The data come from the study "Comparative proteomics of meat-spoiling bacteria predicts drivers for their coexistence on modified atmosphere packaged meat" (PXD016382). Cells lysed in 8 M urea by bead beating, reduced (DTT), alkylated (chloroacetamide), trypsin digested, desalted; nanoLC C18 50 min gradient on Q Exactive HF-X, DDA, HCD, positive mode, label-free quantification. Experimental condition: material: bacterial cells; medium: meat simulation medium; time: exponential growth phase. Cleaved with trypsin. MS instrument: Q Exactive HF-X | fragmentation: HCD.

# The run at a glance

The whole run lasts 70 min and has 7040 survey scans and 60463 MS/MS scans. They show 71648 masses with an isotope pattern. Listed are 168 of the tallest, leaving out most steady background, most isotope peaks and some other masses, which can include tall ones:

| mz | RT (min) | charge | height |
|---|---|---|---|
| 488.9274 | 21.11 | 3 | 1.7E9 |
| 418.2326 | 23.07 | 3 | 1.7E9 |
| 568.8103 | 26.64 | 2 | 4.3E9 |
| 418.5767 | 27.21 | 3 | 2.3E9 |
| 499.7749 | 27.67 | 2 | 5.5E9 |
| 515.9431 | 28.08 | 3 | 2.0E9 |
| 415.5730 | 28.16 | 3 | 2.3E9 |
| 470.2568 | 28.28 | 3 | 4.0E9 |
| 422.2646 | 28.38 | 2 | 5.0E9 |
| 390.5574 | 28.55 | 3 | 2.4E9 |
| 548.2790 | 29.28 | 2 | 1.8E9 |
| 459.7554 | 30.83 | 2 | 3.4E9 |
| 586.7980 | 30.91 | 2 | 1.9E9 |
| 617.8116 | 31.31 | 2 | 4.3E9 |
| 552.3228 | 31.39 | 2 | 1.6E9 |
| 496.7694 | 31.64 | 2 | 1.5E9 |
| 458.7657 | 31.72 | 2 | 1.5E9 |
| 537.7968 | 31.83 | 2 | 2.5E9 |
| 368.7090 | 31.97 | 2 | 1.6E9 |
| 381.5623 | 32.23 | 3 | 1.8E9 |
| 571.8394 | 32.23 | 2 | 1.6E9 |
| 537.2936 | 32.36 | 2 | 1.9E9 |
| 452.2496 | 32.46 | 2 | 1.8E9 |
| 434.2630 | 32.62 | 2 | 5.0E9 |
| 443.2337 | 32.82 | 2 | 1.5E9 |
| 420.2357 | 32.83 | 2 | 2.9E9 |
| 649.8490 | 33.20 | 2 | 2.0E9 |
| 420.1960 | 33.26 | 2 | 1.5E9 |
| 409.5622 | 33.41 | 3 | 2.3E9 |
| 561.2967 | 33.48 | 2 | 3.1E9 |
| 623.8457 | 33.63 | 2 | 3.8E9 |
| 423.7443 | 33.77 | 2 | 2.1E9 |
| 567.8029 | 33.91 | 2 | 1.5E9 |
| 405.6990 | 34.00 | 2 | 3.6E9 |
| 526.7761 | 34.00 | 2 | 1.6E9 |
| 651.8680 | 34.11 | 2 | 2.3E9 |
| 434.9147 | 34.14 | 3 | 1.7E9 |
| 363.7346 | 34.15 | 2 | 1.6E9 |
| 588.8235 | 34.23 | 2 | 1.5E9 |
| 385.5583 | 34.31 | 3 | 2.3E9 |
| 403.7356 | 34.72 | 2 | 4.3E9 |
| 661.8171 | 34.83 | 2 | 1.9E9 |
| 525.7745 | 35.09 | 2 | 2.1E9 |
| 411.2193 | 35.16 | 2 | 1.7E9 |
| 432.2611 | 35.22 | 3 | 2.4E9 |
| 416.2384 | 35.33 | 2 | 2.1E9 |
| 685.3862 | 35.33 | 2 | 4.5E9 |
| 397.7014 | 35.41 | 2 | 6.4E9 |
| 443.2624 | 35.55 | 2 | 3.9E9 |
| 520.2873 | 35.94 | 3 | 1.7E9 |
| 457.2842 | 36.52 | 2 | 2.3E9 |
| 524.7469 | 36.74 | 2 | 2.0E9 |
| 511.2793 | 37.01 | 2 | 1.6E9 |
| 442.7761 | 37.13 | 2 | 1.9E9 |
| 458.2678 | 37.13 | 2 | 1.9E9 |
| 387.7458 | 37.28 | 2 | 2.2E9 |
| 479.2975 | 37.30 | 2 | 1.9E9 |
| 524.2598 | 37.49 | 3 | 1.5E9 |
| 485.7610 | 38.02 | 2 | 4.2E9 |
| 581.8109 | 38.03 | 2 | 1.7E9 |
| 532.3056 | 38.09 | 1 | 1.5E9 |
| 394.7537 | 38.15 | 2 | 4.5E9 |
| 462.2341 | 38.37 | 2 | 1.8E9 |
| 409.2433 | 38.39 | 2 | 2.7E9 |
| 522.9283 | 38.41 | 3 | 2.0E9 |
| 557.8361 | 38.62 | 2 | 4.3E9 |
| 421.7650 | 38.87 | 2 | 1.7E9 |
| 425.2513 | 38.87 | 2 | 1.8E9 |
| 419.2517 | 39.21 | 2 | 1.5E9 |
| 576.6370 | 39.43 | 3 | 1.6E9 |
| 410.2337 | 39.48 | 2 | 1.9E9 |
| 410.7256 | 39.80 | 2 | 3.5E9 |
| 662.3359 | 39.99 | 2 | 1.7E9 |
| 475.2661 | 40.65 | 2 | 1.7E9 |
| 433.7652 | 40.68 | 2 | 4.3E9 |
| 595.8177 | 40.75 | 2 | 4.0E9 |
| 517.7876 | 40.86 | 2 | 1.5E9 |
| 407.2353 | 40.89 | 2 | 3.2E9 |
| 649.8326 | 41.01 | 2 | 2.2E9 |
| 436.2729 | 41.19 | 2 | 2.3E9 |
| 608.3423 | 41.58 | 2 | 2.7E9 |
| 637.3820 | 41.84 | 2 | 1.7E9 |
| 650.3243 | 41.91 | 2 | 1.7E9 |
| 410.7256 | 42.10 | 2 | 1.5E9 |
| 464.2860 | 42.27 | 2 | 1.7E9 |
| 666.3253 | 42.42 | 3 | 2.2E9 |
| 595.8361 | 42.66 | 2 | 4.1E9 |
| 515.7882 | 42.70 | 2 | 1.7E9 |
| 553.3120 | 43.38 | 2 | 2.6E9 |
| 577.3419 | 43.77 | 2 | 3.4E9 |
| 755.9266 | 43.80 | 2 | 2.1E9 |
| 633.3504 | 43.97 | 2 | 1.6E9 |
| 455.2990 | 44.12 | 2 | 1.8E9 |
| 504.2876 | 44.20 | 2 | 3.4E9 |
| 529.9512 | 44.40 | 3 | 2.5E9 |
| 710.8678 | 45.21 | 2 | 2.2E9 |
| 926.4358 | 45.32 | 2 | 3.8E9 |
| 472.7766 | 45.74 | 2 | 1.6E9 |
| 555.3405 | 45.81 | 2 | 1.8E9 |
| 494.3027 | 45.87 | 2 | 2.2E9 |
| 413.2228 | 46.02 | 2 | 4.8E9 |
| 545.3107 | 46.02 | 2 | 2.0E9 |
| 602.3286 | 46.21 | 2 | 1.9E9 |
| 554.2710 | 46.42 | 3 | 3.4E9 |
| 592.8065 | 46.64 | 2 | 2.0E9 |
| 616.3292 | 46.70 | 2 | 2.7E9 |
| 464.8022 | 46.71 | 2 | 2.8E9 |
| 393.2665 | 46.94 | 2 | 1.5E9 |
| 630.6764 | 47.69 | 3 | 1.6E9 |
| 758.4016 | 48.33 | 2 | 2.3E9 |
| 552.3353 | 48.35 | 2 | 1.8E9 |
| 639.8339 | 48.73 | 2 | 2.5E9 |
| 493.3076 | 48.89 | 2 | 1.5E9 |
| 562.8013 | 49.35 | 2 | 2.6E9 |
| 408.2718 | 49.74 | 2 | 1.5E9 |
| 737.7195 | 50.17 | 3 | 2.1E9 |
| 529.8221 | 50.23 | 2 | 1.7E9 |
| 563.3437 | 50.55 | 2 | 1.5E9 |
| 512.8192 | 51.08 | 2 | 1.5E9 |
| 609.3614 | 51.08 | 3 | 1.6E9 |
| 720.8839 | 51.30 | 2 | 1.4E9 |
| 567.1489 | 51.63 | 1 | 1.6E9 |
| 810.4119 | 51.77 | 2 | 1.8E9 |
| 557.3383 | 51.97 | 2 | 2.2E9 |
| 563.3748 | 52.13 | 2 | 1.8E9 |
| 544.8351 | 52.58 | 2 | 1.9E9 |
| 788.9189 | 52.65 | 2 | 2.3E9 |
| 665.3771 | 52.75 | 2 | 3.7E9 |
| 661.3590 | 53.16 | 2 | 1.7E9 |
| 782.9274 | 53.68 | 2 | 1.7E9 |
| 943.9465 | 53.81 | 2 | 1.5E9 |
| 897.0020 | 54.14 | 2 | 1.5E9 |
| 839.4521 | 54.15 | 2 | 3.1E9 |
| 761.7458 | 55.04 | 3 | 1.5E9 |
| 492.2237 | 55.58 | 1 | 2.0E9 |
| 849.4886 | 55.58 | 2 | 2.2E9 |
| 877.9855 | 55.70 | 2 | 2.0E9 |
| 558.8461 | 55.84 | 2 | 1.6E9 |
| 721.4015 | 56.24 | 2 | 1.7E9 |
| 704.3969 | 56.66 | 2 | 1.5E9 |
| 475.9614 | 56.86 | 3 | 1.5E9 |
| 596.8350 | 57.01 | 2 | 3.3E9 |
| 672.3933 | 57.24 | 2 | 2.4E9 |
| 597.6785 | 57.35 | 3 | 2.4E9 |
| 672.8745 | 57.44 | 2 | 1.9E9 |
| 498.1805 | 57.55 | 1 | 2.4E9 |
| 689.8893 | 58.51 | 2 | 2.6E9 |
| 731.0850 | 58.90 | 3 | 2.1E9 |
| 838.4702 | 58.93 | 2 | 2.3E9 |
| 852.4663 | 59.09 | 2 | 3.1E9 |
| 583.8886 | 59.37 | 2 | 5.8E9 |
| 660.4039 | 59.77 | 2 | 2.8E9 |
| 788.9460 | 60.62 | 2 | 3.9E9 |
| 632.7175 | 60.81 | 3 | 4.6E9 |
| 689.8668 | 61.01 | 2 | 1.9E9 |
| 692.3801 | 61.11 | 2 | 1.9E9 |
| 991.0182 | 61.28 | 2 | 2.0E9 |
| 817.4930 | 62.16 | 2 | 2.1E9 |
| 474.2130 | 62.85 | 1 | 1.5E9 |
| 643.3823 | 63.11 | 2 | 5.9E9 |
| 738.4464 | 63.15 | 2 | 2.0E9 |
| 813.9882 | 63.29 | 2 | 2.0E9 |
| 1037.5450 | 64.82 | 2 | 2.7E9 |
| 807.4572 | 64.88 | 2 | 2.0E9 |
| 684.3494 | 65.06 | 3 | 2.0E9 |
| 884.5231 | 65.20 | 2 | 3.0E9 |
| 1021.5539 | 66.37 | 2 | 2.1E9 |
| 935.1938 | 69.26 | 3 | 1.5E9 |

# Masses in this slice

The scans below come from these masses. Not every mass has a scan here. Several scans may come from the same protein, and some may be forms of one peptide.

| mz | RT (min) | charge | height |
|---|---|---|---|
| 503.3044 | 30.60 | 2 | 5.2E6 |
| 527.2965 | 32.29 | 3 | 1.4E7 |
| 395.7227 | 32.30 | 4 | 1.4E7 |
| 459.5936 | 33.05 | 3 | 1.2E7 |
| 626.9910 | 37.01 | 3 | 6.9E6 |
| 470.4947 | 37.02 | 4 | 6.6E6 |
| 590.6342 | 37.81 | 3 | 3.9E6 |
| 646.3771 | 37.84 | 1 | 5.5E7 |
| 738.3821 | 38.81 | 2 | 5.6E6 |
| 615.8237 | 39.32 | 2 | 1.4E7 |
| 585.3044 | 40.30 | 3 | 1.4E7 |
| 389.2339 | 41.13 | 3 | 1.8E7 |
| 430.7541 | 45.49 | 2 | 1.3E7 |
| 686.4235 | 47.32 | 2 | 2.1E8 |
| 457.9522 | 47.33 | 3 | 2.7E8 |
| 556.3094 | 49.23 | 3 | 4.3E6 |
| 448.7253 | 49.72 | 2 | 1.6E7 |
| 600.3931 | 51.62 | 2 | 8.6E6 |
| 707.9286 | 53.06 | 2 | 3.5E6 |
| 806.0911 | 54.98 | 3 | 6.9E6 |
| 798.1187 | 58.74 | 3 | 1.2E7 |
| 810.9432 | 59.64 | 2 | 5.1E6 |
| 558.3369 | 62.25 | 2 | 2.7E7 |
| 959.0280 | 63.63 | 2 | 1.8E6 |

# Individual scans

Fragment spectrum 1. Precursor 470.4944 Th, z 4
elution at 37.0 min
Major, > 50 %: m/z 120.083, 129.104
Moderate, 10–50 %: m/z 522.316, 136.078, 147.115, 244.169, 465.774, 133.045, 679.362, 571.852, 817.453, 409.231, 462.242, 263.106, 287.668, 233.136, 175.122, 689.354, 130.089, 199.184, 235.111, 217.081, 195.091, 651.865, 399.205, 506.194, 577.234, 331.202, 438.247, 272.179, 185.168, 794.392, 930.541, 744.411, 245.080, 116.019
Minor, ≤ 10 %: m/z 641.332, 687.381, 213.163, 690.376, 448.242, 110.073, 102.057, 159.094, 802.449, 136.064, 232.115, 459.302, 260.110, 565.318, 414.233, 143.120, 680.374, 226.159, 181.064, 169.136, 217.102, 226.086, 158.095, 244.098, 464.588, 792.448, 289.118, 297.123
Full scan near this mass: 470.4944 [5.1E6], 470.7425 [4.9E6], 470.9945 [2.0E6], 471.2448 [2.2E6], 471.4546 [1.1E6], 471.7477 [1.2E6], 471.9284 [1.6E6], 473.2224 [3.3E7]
Best candidate: FDENAC[Carbamidomethyl]VIIKDDKSPK
How sure: 99%
Protein: Large ribosomal subunit protein uL14 (rplNA, A0A1D2JVB3)
Fragment matches: 120.083 -> immonium F, 129.104 -> y1-H2O, 522.316 -> y9²⁺, 147.115 -> y1, 244.169 -> y2, 465.774 -> y8²⁺, 133.045 -> immonium C(cam), 571.852 -> y10²⁺, 817.453 -> y7, 409.231 -> y7²⁺, 263.106 -> b2, 287.668 -> y5²⁺, 689.354 -> y6, 130.089 -> y1-NH3, 235.111 -> a2, 651.865 -> y11²⁺, 506.194 -> b4, 577.234 -> b5, 331.202 -> y3, 185.168 -> internal VI-CO, 930.541 -> y8, 744.411 -> y13²⁺, 245.080 -> internal DE, 687.381 -> y12²⁺, 213.163 -> internal VI, 102.057 -> immonium E, 232.115 -> internal C[Carbamidomethyl]V-CO, 459.302 -> y4, 260.110 -> internal C[Carbamidomethyl]V, 226.159 -> y2-H2O, 226.086 -> internal EN-H2O, 244.098 -> internal EN

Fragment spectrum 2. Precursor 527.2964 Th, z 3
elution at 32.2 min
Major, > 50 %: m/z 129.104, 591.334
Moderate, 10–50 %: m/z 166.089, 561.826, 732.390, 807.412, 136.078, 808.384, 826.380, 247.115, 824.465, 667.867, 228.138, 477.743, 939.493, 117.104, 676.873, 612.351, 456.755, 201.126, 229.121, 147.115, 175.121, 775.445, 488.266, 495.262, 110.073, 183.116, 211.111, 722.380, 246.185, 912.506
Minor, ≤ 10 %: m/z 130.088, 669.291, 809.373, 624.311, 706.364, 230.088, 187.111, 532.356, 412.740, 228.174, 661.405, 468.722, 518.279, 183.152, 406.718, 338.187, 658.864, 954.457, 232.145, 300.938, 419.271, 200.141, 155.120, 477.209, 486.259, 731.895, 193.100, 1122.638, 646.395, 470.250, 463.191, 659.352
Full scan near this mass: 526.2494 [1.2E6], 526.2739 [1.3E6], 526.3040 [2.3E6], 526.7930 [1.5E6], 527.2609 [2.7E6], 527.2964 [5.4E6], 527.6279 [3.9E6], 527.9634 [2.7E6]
Best candidate: VQETPLHEELTKR
How sure: 99%
Protein: DNA-binding response regulator (liaR, A0A1D2LZD5)
Fragment matches: 561.826 -> y9²⁺, 732.390 -> y12-NH3²⁺, 667.867 -> y11-H2O²⁺, 228.138 -> b2, 676.873 -> y11²⁺, 612.351 -> y10²⁺, 456.755 -> y7²⁺, 175.121 -> y1, 775.445 -> y6, 110.073 -> immonium H, 211.111 -> b2-NH3, 912.506 -> y7, 200.141 -> a2, 731.895 -> y12-H2O²⁺, 1122.638 -> y9, 646.395 -> y5

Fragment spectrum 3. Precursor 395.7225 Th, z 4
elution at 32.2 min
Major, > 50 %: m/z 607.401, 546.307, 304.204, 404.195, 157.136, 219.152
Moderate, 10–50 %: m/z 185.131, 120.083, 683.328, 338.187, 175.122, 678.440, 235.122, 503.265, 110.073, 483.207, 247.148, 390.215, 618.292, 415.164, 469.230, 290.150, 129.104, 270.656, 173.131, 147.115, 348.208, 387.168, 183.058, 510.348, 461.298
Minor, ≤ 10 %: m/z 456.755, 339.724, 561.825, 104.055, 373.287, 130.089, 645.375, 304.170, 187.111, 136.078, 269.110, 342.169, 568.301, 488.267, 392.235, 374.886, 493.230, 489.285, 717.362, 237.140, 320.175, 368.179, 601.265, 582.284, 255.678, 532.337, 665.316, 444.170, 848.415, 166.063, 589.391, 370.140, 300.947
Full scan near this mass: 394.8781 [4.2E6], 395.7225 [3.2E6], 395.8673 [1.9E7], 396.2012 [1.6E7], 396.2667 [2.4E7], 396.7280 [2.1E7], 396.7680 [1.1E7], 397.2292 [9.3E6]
Same neutral mass as scan 2, at another charge and at about the same time. Shared peaks include scan 2's y1, y7²⁺ and y9²⁺.
Best candidate: VQETPLHEELTKR
How sure: 90%
Protein: DNA-binding response regulator (liaR, A0A1D2LZD5)
Fragment matches: 175.122 -> y1, 110.073 -> immonium H, 456.755 -> y7²⁺, 561.825 -> y9²⁺, 374.886 -> y9³⁺

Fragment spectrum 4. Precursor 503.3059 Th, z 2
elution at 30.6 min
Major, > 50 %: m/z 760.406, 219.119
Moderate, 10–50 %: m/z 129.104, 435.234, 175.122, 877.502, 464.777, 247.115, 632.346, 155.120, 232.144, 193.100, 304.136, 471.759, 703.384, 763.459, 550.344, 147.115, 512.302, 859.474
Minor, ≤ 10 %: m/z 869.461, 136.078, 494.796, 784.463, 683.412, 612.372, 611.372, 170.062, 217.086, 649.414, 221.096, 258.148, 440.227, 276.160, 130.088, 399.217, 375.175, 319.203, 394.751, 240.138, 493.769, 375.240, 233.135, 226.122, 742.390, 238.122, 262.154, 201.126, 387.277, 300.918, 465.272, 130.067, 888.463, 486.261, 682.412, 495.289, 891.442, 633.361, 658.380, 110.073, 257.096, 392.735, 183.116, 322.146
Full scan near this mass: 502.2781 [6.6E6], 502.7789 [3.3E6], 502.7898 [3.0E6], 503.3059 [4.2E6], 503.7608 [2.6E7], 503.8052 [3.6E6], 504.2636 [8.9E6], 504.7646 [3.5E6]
Best candidate: KNNVYIVR
How sure: 90%
Protein: Probable cell division protein WhiA (whiA, A0A1D2LG25)
Fragment matches: 175.122 -> y1, 877.502 -> y7, 763.459 -> y6, 550.344 -> y4, 136.078 -> immonium Y, 649.414 -> y5, 226.122 -> b2-NH3, 387.277 -> y3
Likely interfering peptide: M[Oxidation]VGAEGALSR, charge 2, m/z 503.76; its peaks: 247.115 -> b2, 262.154 -> y2, 304.136 -> b3, 375.175 -> b4, 375.240 -> y3, 632.346 -> y6, 703.384 -> y7, 760.406 -> y8, 859.474 -> y9

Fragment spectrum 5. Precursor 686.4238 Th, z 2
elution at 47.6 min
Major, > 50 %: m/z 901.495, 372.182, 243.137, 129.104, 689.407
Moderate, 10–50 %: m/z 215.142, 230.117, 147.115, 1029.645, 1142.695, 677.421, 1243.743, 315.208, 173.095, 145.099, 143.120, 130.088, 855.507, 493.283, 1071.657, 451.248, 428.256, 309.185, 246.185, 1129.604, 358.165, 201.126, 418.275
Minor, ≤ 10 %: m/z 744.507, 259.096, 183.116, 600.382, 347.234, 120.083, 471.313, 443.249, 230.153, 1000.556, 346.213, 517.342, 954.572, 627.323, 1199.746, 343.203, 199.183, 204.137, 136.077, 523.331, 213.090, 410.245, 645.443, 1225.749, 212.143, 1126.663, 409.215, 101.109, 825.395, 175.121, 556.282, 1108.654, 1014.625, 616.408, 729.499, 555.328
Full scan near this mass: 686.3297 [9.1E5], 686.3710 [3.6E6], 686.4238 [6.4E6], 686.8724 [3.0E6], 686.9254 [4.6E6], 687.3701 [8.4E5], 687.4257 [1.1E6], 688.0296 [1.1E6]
Best candidate: KTAGIGDIVVATVK
How sure: 99%
Protein: Large ribosomal subunit protein uL14 (rplNA, A0A1D2JVB3)
Fragment matches: 129.104 -> y1-H2O, 230.117 -> internal TAG, 147.115 -> y1, 1142.695 -> y12, 677.421 -> precursor-H2O²⁺, 1243.743 -> y13, 130.088 -> y1-NH3, 855.507 -> b9, 1071.657 -> y11, 428.256 -> b9²⁺, 246.185 -> y2, 418.275 -> y4, 347.234 -> y3, 230.153 -> b2, 517.342 -> y5, 954.572 -> b10, 343.203 -> internal TAGI, 212.143 -> b2-H2O, 1126.663 -> b12, 101.109 -> a1, 1108.654 -> b12-H2O, 1014.625 -> y10, 616.408 -> y6, 729.499 -> y7
Likely interfering peptide: IEEVPDPVFAQK, charge 2, m/z 686.37; its peaks: 243.137 -> b2, 346.213 -> y3, 372.182 -> b3, 493.283 -> y4, 689.407 -> y6, 901.495 -> y8, 1000.556 -> y9, 1129.604 -> y10

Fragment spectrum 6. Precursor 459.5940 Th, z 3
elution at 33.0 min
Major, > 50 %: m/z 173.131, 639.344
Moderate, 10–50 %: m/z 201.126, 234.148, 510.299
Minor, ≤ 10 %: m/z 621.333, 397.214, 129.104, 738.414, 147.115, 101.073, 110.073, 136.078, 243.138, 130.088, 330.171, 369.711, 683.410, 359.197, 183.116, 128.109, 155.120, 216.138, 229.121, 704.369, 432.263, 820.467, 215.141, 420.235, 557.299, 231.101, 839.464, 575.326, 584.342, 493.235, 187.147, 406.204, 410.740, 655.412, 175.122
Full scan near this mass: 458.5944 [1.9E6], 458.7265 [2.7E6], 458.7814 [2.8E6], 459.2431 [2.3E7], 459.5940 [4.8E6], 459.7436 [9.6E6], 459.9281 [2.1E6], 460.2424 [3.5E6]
Best candidate: RIQWVHPTPDK
How sure: 90%
Protein: tRNA1(Val) (Adenine(37)-N6)-methyltransferase (trmNF, A0A2X0R151)
Fragment matches: 129.104 -> y1-H2O, 147.115 -> y1, 101.073 -> immonium Q, 110.073 -> immonium H, 130.088 -> y1-NH3, 683.410 -> b5, 359.197 -> y3, 820.467 -> b6, 557.299 -> y5, 584.342 -> b4, 410.740 -> b6²⁺, 655.412 -> a5

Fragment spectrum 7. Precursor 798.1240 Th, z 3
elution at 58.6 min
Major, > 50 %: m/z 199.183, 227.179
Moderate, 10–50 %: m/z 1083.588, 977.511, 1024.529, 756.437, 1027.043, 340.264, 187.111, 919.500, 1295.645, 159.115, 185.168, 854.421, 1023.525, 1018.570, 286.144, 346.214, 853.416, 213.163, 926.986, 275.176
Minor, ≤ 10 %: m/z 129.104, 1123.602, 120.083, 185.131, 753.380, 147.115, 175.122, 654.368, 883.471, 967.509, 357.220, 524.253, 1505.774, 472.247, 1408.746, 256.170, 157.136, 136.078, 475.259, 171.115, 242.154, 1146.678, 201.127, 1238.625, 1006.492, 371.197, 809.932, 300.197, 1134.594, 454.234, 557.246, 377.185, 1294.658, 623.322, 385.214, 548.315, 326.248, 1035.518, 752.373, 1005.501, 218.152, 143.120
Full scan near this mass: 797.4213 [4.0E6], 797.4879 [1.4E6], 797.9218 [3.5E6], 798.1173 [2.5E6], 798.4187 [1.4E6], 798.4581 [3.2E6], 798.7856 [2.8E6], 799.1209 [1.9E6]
Best candidate: IIIVTSFIDDEKVYPALEAGAK
How sure: 90%
Protein: DNA-binding response regulator (liaR, A0A1D2LZD5)
Fragment matches: 199.183 -> a2, 227.179 -> b2, 1083.588 -> y20²⁺, 977.511 -> y18²⁺, 756.437 -> y8, 1027.043 -> y19²⁺, 340.264 -> b3, 919.500 -> y9, 185.168 -> internal IV-CO, 1018.570 -> y10, 346.214 -> y4, 213.163 -> internal IV, 926.986 -> y17²⁺, 275.176 -> y3, 129.104 -> y1-H2O, 120.083 -> immonium F, 185.131 -> internal AL, 147.115 -> y1, 883.471 -> y16²⁺, 1505.774 -> y14, 157.136 -> internal AL-CO, 136.078 -> immonium Y, 475.259 -> y5, 1146.678 -> y11, 201.127 -> y2-NH3, 371.197 -> internal LEAG, 809.932 -> y15²⁺, 385.214 -> internal ALEA, 326.248 -> internal IIV, 218.152 -> y2
Likely interfering peptide: SVLGDVGITEVFSDR, charge 2, m/z 797.42; its peaks: 175.122 -> y1, 187.111 -> b2, 300.197 -> b3, 357.220 -> b4, 377.185 -> y3, 472.247 -> b5, 524.253 -> y4, 623.322 -> y5, 752.373 -> y6, 853.416 -> y7, 1023.525 -> y9

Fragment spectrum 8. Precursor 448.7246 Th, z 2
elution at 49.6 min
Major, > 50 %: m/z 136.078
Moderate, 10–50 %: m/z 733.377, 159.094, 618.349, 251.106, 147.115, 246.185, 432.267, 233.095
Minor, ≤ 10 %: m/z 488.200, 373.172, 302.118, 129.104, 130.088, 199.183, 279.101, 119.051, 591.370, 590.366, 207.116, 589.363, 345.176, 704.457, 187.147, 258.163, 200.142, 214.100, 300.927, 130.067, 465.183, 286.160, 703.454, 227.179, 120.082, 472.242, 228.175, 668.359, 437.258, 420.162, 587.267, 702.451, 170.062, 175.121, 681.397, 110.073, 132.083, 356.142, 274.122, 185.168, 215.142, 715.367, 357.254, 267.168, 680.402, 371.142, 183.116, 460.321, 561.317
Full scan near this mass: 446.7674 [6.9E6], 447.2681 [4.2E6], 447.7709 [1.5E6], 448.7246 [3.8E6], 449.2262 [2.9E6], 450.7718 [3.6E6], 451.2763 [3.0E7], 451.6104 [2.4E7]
Best candidate: no confident match

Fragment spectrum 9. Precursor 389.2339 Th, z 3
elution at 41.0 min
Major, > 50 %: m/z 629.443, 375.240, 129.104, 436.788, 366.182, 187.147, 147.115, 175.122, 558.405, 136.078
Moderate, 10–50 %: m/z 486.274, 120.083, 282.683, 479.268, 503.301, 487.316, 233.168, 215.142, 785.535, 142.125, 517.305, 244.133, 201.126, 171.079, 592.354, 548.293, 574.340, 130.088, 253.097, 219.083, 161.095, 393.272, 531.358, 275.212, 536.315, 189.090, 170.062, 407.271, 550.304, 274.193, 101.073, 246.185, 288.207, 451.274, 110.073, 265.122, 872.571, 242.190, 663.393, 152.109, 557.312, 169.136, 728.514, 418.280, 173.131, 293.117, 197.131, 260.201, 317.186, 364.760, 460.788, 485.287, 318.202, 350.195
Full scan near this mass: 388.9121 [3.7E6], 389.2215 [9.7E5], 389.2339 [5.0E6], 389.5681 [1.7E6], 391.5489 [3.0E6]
Best candidate: LDHLLAQSLR
How sure: 99%
Protein: tRNA1(Val) (Adenine(37)-N6)-methyltransferase (trmNF, A0A2X0R151)
Fragment matches: 375.240 -> y3, 366.182 -> b3, 175.122 -> y1, 486.274 -> y4-NH3, 479.268 -> b4, 503.301 -> y4, 201.126 -> a2, 592.354 -> b5, 574.340 -> y5, 101.073 -> immonium Q, 288.207 -> y2, 451.274 -> a4, 110.073 -> immonium H, 663.393 -> b6, 557.312 -> y5-NH3, 485.287 -> y4-H2O

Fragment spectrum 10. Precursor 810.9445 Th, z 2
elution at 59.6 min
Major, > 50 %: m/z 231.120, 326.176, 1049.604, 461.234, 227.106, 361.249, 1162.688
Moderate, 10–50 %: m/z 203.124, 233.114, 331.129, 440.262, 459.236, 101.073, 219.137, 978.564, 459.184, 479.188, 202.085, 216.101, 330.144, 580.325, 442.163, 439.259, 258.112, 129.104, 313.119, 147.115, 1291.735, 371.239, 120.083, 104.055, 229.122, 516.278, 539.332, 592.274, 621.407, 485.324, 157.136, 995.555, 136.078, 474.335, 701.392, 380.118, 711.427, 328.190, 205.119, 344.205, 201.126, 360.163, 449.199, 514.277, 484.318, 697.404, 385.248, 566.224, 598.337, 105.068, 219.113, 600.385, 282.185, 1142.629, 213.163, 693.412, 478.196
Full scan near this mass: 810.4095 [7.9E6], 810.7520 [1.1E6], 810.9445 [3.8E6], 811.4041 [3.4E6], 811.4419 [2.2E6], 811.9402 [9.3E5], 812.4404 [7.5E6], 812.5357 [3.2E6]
Best candidate: SNQEIADELFITLK
How sure: 90%
Protein: DNA-binding response regulator (liaR, A0A1D2LZD5)
Fragment matches: 1049.604 -> y9, 361.249 -> y3, 1162.688 -> y10, 101.073 -> immonium Q, 978.564 -> y8, 202.085 -> b2, 330.144 -> b3, 442.163 -> b4-NH3, 129.104 -> y1-H2O, 313.119 -> b3-NH3, 147.115 -> y1, 1291.735 -> y11, 120.083 -> immonium F, 621.407 -> y5, 474.335 -> y4, 701.392 -> y12-H2O²⁺

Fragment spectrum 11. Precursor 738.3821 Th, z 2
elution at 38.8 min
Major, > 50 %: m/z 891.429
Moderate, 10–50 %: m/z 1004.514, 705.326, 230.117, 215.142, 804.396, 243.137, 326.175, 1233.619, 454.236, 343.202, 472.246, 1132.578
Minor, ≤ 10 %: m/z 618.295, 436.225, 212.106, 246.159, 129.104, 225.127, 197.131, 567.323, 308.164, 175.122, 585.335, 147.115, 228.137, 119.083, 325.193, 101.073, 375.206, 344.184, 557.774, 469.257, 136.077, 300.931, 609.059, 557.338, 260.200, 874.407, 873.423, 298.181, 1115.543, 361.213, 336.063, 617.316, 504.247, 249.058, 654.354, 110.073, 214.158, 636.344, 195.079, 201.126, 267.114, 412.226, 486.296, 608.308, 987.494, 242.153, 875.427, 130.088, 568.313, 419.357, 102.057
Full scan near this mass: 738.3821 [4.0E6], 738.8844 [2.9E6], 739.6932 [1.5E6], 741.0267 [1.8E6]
Best candidate: EITQLSVSNEEAR
How sure: 99%
Protein: Probable cell division protein WhiA (whiA, A0A1D2LG25)
Fragment matches: 891.429 -> y8, 1004.514 -> y9, 705.326 -> y6, 230.117 -> internal TQ, 215.142 -> a2, 804.396 -> y7, 243.137 -> b2, 326.175 -> b3-H2O, 1233.619 -> y11, 454.236 -> b4-H2O, 343.202 -> internal ITQ, 472.246 -> b4, 1132.578 -> y10, 618.295 -> y5, 212.106 -> internal TQ-H2O, 246.159 -> y2, 225.127 -> b2-H2O, 567.323 -> b5-H2O, 175.122 -> y1, 585.335 -> b5, 325.193 -> internal ITQ-H2O, 101.073 -> immonium Q, 375.206 -> y3, 344.184 -> b3, 557.338 -> a5, 874.407 -> y8-NH3, 873.423 -> y8-H2O, 1115.543 -> y10-NH3, 617.316 -> y11²⁺, 504.247 -> y4, 654.354 -> b6-H2O, 214.158 -> internal QL-CO, 201.126 -> internal LS, 608.308 -> y11-H2O²⁺, 987.494 -> y9-NH3, 242.153 -> internal QL, 102.057 -> a1

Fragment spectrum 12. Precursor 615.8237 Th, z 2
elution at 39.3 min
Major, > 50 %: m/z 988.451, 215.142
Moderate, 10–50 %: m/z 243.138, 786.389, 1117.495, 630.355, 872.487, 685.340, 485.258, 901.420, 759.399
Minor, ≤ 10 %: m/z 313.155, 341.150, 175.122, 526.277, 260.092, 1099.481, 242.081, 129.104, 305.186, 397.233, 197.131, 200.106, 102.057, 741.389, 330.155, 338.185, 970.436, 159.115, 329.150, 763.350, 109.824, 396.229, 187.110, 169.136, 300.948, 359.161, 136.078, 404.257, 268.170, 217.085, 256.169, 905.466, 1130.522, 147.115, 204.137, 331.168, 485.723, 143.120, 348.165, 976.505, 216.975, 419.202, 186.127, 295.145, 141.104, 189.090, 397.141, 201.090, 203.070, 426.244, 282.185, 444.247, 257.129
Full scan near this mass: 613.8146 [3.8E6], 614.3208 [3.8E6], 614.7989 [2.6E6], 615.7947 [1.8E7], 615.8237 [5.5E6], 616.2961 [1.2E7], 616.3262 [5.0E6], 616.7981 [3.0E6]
Best candidate: GDSVLEPEVTGK
How sure: 99%
Protein: DNA-binding response regulator (liaR, A0A1D2LZD5)
Fragment matches: 630.355 -> y6, 872.487 -> y8, 759.399 -> y7, 341.150 -> b4-H2O, 260.092 -> b3, 242.081 -> b3-H2O, 129.104 -> y1-H2O, 305.186 -> y3, 102.057 -> immonium E, 741.389 -> y7-H2O, 187.110 -> y2-NH3, 359.161 -> b4, 404.257 -> y4, 147.115 -> y1, 204.137 -> y2, 331.168 -> a4, 186.127 -> y2-H2O
Likely interfering peptide: IESDTAEFYR, charge 2, m/z 615.79; its peaks: 175.122 -> y1, 243.138 -> b2, 338.185 -> y2, 485.258 -> y3, 685.340 -> y5, 786.389 -> y6, 901.420 -> y7, 988.451 -> y8, 1117.495 -> y9

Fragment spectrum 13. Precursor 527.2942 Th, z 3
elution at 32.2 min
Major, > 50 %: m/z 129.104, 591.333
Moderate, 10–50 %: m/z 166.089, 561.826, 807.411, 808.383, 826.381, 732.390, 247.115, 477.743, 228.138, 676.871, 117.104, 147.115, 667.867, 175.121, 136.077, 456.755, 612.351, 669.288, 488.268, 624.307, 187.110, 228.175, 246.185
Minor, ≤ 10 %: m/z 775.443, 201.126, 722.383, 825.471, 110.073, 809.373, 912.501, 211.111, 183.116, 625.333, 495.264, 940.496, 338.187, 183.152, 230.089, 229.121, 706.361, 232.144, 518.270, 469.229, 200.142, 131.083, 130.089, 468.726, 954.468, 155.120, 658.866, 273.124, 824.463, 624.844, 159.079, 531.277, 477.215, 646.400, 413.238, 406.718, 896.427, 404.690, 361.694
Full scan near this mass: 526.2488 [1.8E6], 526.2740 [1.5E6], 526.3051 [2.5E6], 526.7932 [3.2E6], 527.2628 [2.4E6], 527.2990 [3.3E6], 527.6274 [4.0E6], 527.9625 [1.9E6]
The same neutral mass as scan 3, at another charge and at about the same time. Recurring here: that scan's y1, y7²⁺ and y9²⁺.
Best candidate: VQETPLHEELTKR
How sure: 99%
Protein: DNA-binding response regulator (liaR, A0A1D2LZD5)
Fragment matches: 561.826 -> y9²⁺, 732.390 -> y12-NH3²⁺, 228.138 -> b2, 676.871 -> y11²⁺, 667.867 -> y11-H2O²⁺, 175.121 -> y1, 456.755 -> y7²⁺, 612.351 -> y10²⁺, 775.443 -> y6, 110.073 -> immonium H, 912.501 -> y7, 211.111 -> b2-NH3, 200.142 -> a2, 646.400 -> y5

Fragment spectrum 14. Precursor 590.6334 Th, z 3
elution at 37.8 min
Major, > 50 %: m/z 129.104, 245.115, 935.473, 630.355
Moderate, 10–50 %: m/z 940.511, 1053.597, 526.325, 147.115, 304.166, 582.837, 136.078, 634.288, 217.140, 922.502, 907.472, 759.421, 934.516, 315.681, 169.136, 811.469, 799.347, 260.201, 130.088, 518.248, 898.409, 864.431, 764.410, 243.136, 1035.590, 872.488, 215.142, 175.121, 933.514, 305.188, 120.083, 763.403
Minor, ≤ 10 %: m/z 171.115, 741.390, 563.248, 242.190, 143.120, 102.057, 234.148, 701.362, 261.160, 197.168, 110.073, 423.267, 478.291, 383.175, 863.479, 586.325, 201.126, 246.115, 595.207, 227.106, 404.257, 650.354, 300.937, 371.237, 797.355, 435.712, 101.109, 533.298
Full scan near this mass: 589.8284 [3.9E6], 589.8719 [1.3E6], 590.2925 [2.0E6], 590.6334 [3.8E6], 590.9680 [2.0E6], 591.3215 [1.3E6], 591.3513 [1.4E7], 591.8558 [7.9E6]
Relative to scan 12, this peptide measures about 539.25 Da heavier. Shared peaks include scan 12's y1, y3, y4, y6 and y8. Shifted by that mass: scan 12's b3 to 799.347 (b7 here), b4 to 898.409 (b8 here).
Best candidate: M[Oxidation]TYKGDSVLEPEVTGK
How sure: 90%
Protein: DNA-binding response regulator (liaR, A0A1D2LZD5)
Fragment matches: 129.104 -> y1-H2O, 630.355 -> y6, 147.115 -> y1, 136.078 -> immonium Y, 315.681 -> y6²⁺, 799.347 -> b7, 130.088 -> y1-NH3, 898.409 -> b8, 872.488 -> y8, 305.188 -> y3, 741.390 -> y7-H2O, 102.057 -> immonium E, 404.257 -> y4, 101.109 -> immonium K, 533.298 -> y5
Likely interfering peptide: KLESSTLYLK, charge 2, m/z 591.35; its peaks: 242.190 -> b2, 260.201 -> y2, 371.237 -> b3, 423.267 -> y3, 811.469 -> y7, 922.502 -> b8, 940.511 -> y8, 1035.590 -> b9, 1053.597 -> y9

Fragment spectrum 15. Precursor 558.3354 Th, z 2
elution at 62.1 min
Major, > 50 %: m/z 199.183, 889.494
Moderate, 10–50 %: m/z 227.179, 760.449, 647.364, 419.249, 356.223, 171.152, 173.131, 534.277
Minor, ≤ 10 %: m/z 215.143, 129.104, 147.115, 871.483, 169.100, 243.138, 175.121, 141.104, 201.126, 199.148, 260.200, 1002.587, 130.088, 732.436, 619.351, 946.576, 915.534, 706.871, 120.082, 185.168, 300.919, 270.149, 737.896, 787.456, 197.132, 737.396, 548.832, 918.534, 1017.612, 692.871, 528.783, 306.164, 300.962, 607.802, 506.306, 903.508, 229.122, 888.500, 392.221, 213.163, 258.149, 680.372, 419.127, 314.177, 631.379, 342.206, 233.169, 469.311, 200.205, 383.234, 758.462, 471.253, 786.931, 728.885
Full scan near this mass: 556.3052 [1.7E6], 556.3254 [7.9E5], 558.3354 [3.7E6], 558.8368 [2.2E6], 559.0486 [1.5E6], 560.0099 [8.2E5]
Best candidate: LIEIIDLMR
How sure: 99%
Protein: tRNA1(Val) (Adenine(37)-N6)-methyltransferase (trmNF, A0A2X0R151)
Fragment matches: 199.183 -> a2, 889.494 -> y7, 227.179 -> b2, 760.449 -> y6, 647.364 -> y5, 419.249 -> y3, 356.223 -> b3, 534.277 -> y4, 215.143 -> internal IE-CO, 871.483 -> y7-H2O, 243.138 -> internal IE, 175.121 -> y1, 201.126 -> internal ID-CO, 1002.587 -> y8, 306.164 -> y2, 229.122 -> internal ID, 342.206 -> internal IID, 469.311 -> b4, 471.253 -> internal EIID

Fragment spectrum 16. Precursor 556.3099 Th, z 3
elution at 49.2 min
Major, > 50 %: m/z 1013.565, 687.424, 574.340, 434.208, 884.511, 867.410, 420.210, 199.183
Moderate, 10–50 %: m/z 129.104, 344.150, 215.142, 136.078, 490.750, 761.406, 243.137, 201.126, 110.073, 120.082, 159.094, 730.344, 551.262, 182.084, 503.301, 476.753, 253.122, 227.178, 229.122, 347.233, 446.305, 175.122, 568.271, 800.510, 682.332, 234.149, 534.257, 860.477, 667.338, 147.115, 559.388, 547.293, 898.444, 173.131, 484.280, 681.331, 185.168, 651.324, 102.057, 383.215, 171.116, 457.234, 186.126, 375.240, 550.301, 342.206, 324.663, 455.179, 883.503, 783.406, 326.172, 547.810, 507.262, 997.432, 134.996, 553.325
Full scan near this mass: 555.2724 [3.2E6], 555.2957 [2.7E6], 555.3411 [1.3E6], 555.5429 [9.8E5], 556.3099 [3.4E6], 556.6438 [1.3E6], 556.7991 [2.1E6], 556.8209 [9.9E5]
Against scan 9, the neutral mass is about 501.23 Da heavier. Recurring here: that scan's y1, y3, y4 and y5. Moved by the same mass: that scan's b3 to 867.410 (b7 here).
Best candidate: TDERLDHLLAQSLR
How sure: 99%
Protein: tRNA1(Val) (Adenine(37)-N6)-methyltransferase (trmNF, A0A2X0R151)
Fragment matches: 687.424 -> y6, 574.340 -> y5, 434.208 -> b7²⁺, 867.410 -> b7, 490.750 -> b8²⁺, 110.073 -> immonium H, 730.344 -> b6, 503.301 -> y4, 175.122 -> y1, 800.510 -> y7, 547.293 -> b9²⁺, 484.280 -> y12³⁺, 102.057 -> immonium E, 375.240 -> y3, 550.301 -> precursor-H2O³⁺

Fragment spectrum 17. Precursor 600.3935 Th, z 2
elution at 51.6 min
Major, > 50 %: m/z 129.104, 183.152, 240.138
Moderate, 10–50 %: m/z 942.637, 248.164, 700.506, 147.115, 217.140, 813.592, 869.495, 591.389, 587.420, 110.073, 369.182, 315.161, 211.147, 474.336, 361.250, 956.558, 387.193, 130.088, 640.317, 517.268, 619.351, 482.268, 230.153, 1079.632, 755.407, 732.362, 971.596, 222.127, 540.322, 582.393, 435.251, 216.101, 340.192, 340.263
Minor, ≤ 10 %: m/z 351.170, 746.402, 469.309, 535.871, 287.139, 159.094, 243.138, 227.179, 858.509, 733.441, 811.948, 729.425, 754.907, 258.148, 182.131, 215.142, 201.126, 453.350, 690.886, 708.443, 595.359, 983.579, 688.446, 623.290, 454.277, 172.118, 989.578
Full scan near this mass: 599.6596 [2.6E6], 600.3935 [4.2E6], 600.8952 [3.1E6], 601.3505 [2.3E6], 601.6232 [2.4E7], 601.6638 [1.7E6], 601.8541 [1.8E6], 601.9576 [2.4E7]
Best candidate: EKEILLLITK
How sure: 99%
Protein: DNA-binding response regulator (liaR, A0A1D2LZD5)
Fragment matches: 129.104 -> y1-H2O, 240.138 -> b2-H2O, 942.637 -> y8, 248.164 -> y2, 700.506 -> y6, 147.115 -> y1, 813.592 -> y7, 591.389 -> precursor-H2O²⁺, 587.420 -> y5, 369.182 -> b3-H2O, 474.336 -> y4, 361.250 -> y3, 387.193 -> b3, 130.088 -> y1-NH3, 482.268 -> b4-H2O, 230.153 -> a2, 340.263 -> internal ILL, 469.309 -> internal EILL, 535.871 -> y9²⁺, 258.148 -> b2, 453.350 -> internal ILLL, 708.443 -> b6-H2O, 595.359 -> b5-H2O

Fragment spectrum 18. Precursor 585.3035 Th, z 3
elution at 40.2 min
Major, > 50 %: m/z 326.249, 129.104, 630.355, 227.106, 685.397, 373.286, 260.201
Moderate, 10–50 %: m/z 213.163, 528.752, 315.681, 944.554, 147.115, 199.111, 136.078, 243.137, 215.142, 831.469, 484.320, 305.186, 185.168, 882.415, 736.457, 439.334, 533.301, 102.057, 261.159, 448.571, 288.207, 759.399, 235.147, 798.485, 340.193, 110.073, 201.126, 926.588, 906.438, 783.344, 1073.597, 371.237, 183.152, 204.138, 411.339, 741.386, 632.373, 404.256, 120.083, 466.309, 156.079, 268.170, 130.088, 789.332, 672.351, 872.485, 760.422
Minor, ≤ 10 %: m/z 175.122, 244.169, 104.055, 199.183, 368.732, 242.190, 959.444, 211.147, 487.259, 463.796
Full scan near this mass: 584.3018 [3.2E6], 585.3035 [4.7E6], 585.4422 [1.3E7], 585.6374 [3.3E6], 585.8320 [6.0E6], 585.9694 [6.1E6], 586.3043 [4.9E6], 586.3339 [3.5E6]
Against scan 14, the neutral mass is about 15.99 Da lighter. Recurring here: scan 14's y1, y3, y4, y5, y6, y6²⁺ and y8. Moved by the same mass: scan 14's b7 to 783.344, b8 to 882.415.
Best candidate: MTYKGDSVLEPEVTGK
How sure: 99%
Protein: DNA-binding response regulator (liaR, A0A1D2LZD5)
Fragment matches: 129.104 -> y1-H2O, 630.355 -> y6, 315.681 -> y6²⁺, 147.115 -> y1, 136.078 -> immonium Y, 305.186 -> y3, 882.415 -> b8, 533.301 -> y5, 102.057 -> immonium E, 759.399 -> y7, 340.193 -> internal LEP, 783.344 -> b7, 204.138 -> y2, 741.386 -> y7-H2O, 404.256 -> y4, 130.088 -> y1-NH3, 872.485 -> y8, 104.055 -> immonium M

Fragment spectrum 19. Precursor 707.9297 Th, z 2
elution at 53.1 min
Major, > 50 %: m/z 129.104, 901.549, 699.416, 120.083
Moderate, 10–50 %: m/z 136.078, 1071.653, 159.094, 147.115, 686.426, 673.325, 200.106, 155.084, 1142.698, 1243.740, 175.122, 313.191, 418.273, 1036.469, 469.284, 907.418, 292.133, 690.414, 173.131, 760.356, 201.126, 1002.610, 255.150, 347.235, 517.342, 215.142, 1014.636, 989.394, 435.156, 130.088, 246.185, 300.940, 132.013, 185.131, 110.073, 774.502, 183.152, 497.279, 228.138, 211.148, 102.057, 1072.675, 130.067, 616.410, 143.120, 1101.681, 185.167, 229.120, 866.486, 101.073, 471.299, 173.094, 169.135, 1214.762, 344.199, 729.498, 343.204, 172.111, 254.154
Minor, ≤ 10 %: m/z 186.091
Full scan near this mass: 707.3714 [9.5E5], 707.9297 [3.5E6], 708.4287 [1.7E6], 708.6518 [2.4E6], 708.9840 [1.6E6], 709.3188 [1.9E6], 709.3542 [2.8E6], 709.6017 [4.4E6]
Compared with scan 5, the neutral mass is about 43.01 Da heavier. Shared peaks include scan 5's y4, y5, y6, y7, y10, y11, y12 and y13.
Best candidate: [Carbamyl]-KTAGIGDIVVATVK
How sure: 90%
Protein: Large ribosomal subunit protein uL14 (rplNA, A0A1D2JVB3)
Fragment matches: 129.104 -> y1-H2O, 901.549 -> y9, 699.416 -> precursor-NH3²⁺, 1071.653 -> y11, 147.115 -> y1, 1142.698 -> y12, 1243.740 -> y13, 418.273 -> y4, 255.150 -> b2-H2O, 347.235 -> y3, 517.342 -> y5, 1014.636 -> y10, 130.088 -> y1-NH3, 246.185 -> y2, 497.279 -> b5-NH3, 228.138 -> internal GIG, 616.410 -> y6, 344.199 -> b3, 729.498 -> y7, 343.204 -> internal TAGI, 172.111 -> b1

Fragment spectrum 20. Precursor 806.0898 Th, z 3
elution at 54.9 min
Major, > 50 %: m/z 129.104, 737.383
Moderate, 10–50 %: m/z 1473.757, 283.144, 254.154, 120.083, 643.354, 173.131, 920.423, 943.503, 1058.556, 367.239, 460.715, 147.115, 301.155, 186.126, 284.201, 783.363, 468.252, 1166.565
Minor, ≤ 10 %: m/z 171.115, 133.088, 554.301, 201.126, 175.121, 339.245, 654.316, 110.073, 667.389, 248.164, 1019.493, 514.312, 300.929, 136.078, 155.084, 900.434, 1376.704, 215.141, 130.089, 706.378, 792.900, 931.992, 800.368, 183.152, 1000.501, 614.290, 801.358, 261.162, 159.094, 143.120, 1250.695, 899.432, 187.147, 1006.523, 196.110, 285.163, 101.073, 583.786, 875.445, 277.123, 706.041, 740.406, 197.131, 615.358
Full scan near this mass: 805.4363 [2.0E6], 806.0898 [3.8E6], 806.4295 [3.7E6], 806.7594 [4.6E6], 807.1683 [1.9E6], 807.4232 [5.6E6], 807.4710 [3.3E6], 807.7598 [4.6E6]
Best candidate: DGKPGVIFEPPIFVHEADGYTK
How sure: 99%
Protein: tRNA1(Val) (Adenine(37)-N6)-methyltransferase (trmNF, A0A2X0R151)
Fragment matches: 129.104 -> y1-H2O, 737.383 -> y13²⁺, 1473.757 -> y13, 283.144 -> b3-H2O, 254.154 -> internal PGV, 120.083 -> immonium F, 643.354 -> internal PGVIFE, 920.423 -> y8, 943.503 -> b9, 1058.556 -> y19²⁺, 367.239 -> internal PGVI, 460.715 -> y8²⁺, 147.115 -> y1, 301.155 -> b3, 186.126 -> internal GK, 783.363 -> y7, 468.252 -> y4, 1166.565 -> y10, 554.301 -> b6, 654.316 -> y6, 110.073 -> immonium H, 667.389 -> b7, 248.164 -> y2, 1019.493 -> y9, 514.312 -> internal PGVIF, 136.078 -> immonium Y, 155.084 -> internal PG, 1376.704 -> y12, 130.089 -> y1-NH3, 706.378 -> y19³⁺ M+1, 792.900 -> y14-H2O²⁺, 261.162 -> internal IF, 1250.695 -> b12, 583.786 -> y10²⁺, 875.445 -> y15²⁺, 277.123 -> internal FE, 706.041 -> y19³⁺, 740.406 -> b14-NH3²⁺

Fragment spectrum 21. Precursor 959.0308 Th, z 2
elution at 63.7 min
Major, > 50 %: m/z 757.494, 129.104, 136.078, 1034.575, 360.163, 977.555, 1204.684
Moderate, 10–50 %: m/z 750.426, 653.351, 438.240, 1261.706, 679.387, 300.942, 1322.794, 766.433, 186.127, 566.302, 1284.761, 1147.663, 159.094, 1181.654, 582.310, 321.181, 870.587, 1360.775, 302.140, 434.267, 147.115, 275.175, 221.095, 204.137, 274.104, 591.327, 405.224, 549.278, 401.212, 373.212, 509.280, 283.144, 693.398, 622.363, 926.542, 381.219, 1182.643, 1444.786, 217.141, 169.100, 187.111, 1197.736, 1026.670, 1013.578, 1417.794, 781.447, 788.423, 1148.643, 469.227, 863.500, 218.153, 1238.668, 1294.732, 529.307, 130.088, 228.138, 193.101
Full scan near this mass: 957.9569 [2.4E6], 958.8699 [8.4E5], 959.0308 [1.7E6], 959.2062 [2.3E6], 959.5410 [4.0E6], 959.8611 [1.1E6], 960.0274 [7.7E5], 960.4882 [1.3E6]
Best candidate: IMDLC[Carbamidomethyl]SGNGVIPLLLSSK
How sure: 99%
Protein: tRNA1(Val) (Adenine(37)-N6)-methyltransferase (trmNF, A0A2X0R151)
Fragment matches: 757.494 -> y7, 129.104 -> y1-H2O, 360.163 -> b3, 1284.761 -> y13, 321.181 -> y3, 870.587 -> y8, 434.267 -> y4, 147.115 -> y1, 1444.786 -> y14, 217.141 -> a2, 1197.736 -> y12, 1026.670 -> y10, 130.088 -> y1-NH3

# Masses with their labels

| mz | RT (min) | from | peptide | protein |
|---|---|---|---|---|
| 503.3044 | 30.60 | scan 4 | KNNVYIVR | whiA |
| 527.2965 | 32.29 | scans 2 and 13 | VQETPLHEELTKR | liaR |
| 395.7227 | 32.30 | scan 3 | VQETPLHEELTKR | liaR |
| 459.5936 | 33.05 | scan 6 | RIQWVHPTPDK | trmNF |
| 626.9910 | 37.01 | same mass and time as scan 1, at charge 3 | FDENAC[Carbamidomethyl]VIIKDDKSPK | rplNA |
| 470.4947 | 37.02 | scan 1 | FDENAC[Carbamidomethyl]VIIKDDKSPK | rplNA |
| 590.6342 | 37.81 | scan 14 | M[Oxidation]TYKGDSVLEPEVTGK | liaR |
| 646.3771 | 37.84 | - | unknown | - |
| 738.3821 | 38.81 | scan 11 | EITQLSVSNEEAR | whiA |
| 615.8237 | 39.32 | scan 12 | GDSVLEPEVTGK | liaR |
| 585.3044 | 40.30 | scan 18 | MTYKGDSVLEPEVTGK | liaR |
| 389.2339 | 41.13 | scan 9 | LDHLLAQSLR | trmNF |
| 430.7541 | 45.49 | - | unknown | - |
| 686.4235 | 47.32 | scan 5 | KTAGIGDIVVATVK | rplNA |
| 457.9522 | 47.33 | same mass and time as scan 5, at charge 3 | KTAGIGDIVVATVK | rplNA |
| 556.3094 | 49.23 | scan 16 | TDERLDHLLAQSLR | trmNF |
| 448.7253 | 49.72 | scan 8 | unknown | - |
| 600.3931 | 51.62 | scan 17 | EKEILLLITK | liaR |
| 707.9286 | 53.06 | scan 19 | [Carbamyl]-KTAGIGDIVVATVK | rplNA |
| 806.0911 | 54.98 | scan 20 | DGKPGVIFEPPIFVHEADGYTK | trmNF |
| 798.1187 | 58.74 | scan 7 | IIIVTSFIDDEKVYPALEAGAK | liaR |
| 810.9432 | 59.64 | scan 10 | SNQEIADELFITLK | liaR |
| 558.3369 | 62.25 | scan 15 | LIEIIDLMR | trmNF |
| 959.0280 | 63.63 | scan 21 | IMDLC[Carbamidomethyl]SGNGVIPLLLSSK | trmNF |

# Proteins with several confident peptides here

- Scans 1, 5 and 19: 2 peptides of Large ribosomal subunit protein uL14 (rplNA, A0A1D2JVB3). These scans cover residues 31-44 and 79-94 of its 122 residues.
- Scans 2, 3, 7, 10, 12, 13, 14, 17 and 18: 6 peptides of DNA-binding response regulator (liaR, A0A1D2LZD5). These scans cover residues 78-99, 117-132, 140-162 and 165-178 of its 210 residues.
- Scans 4 and 11: 2 peptides of Probable cell division protein WhiA (whiA, A0A1D2LG25). These scans cover residues 10-22 and 81-88 of its 319 residues.
- Scans 6, 9, 15, 16, 20 and 21: 6 peptides of tRNA1(Val) (Adenine(37)-N6)-methyltransferase (trmNF, A0A2X0R151). These scans cover residues 7-20, 50-67, 178-186, 194-204 and 216-237 of its 247 residues.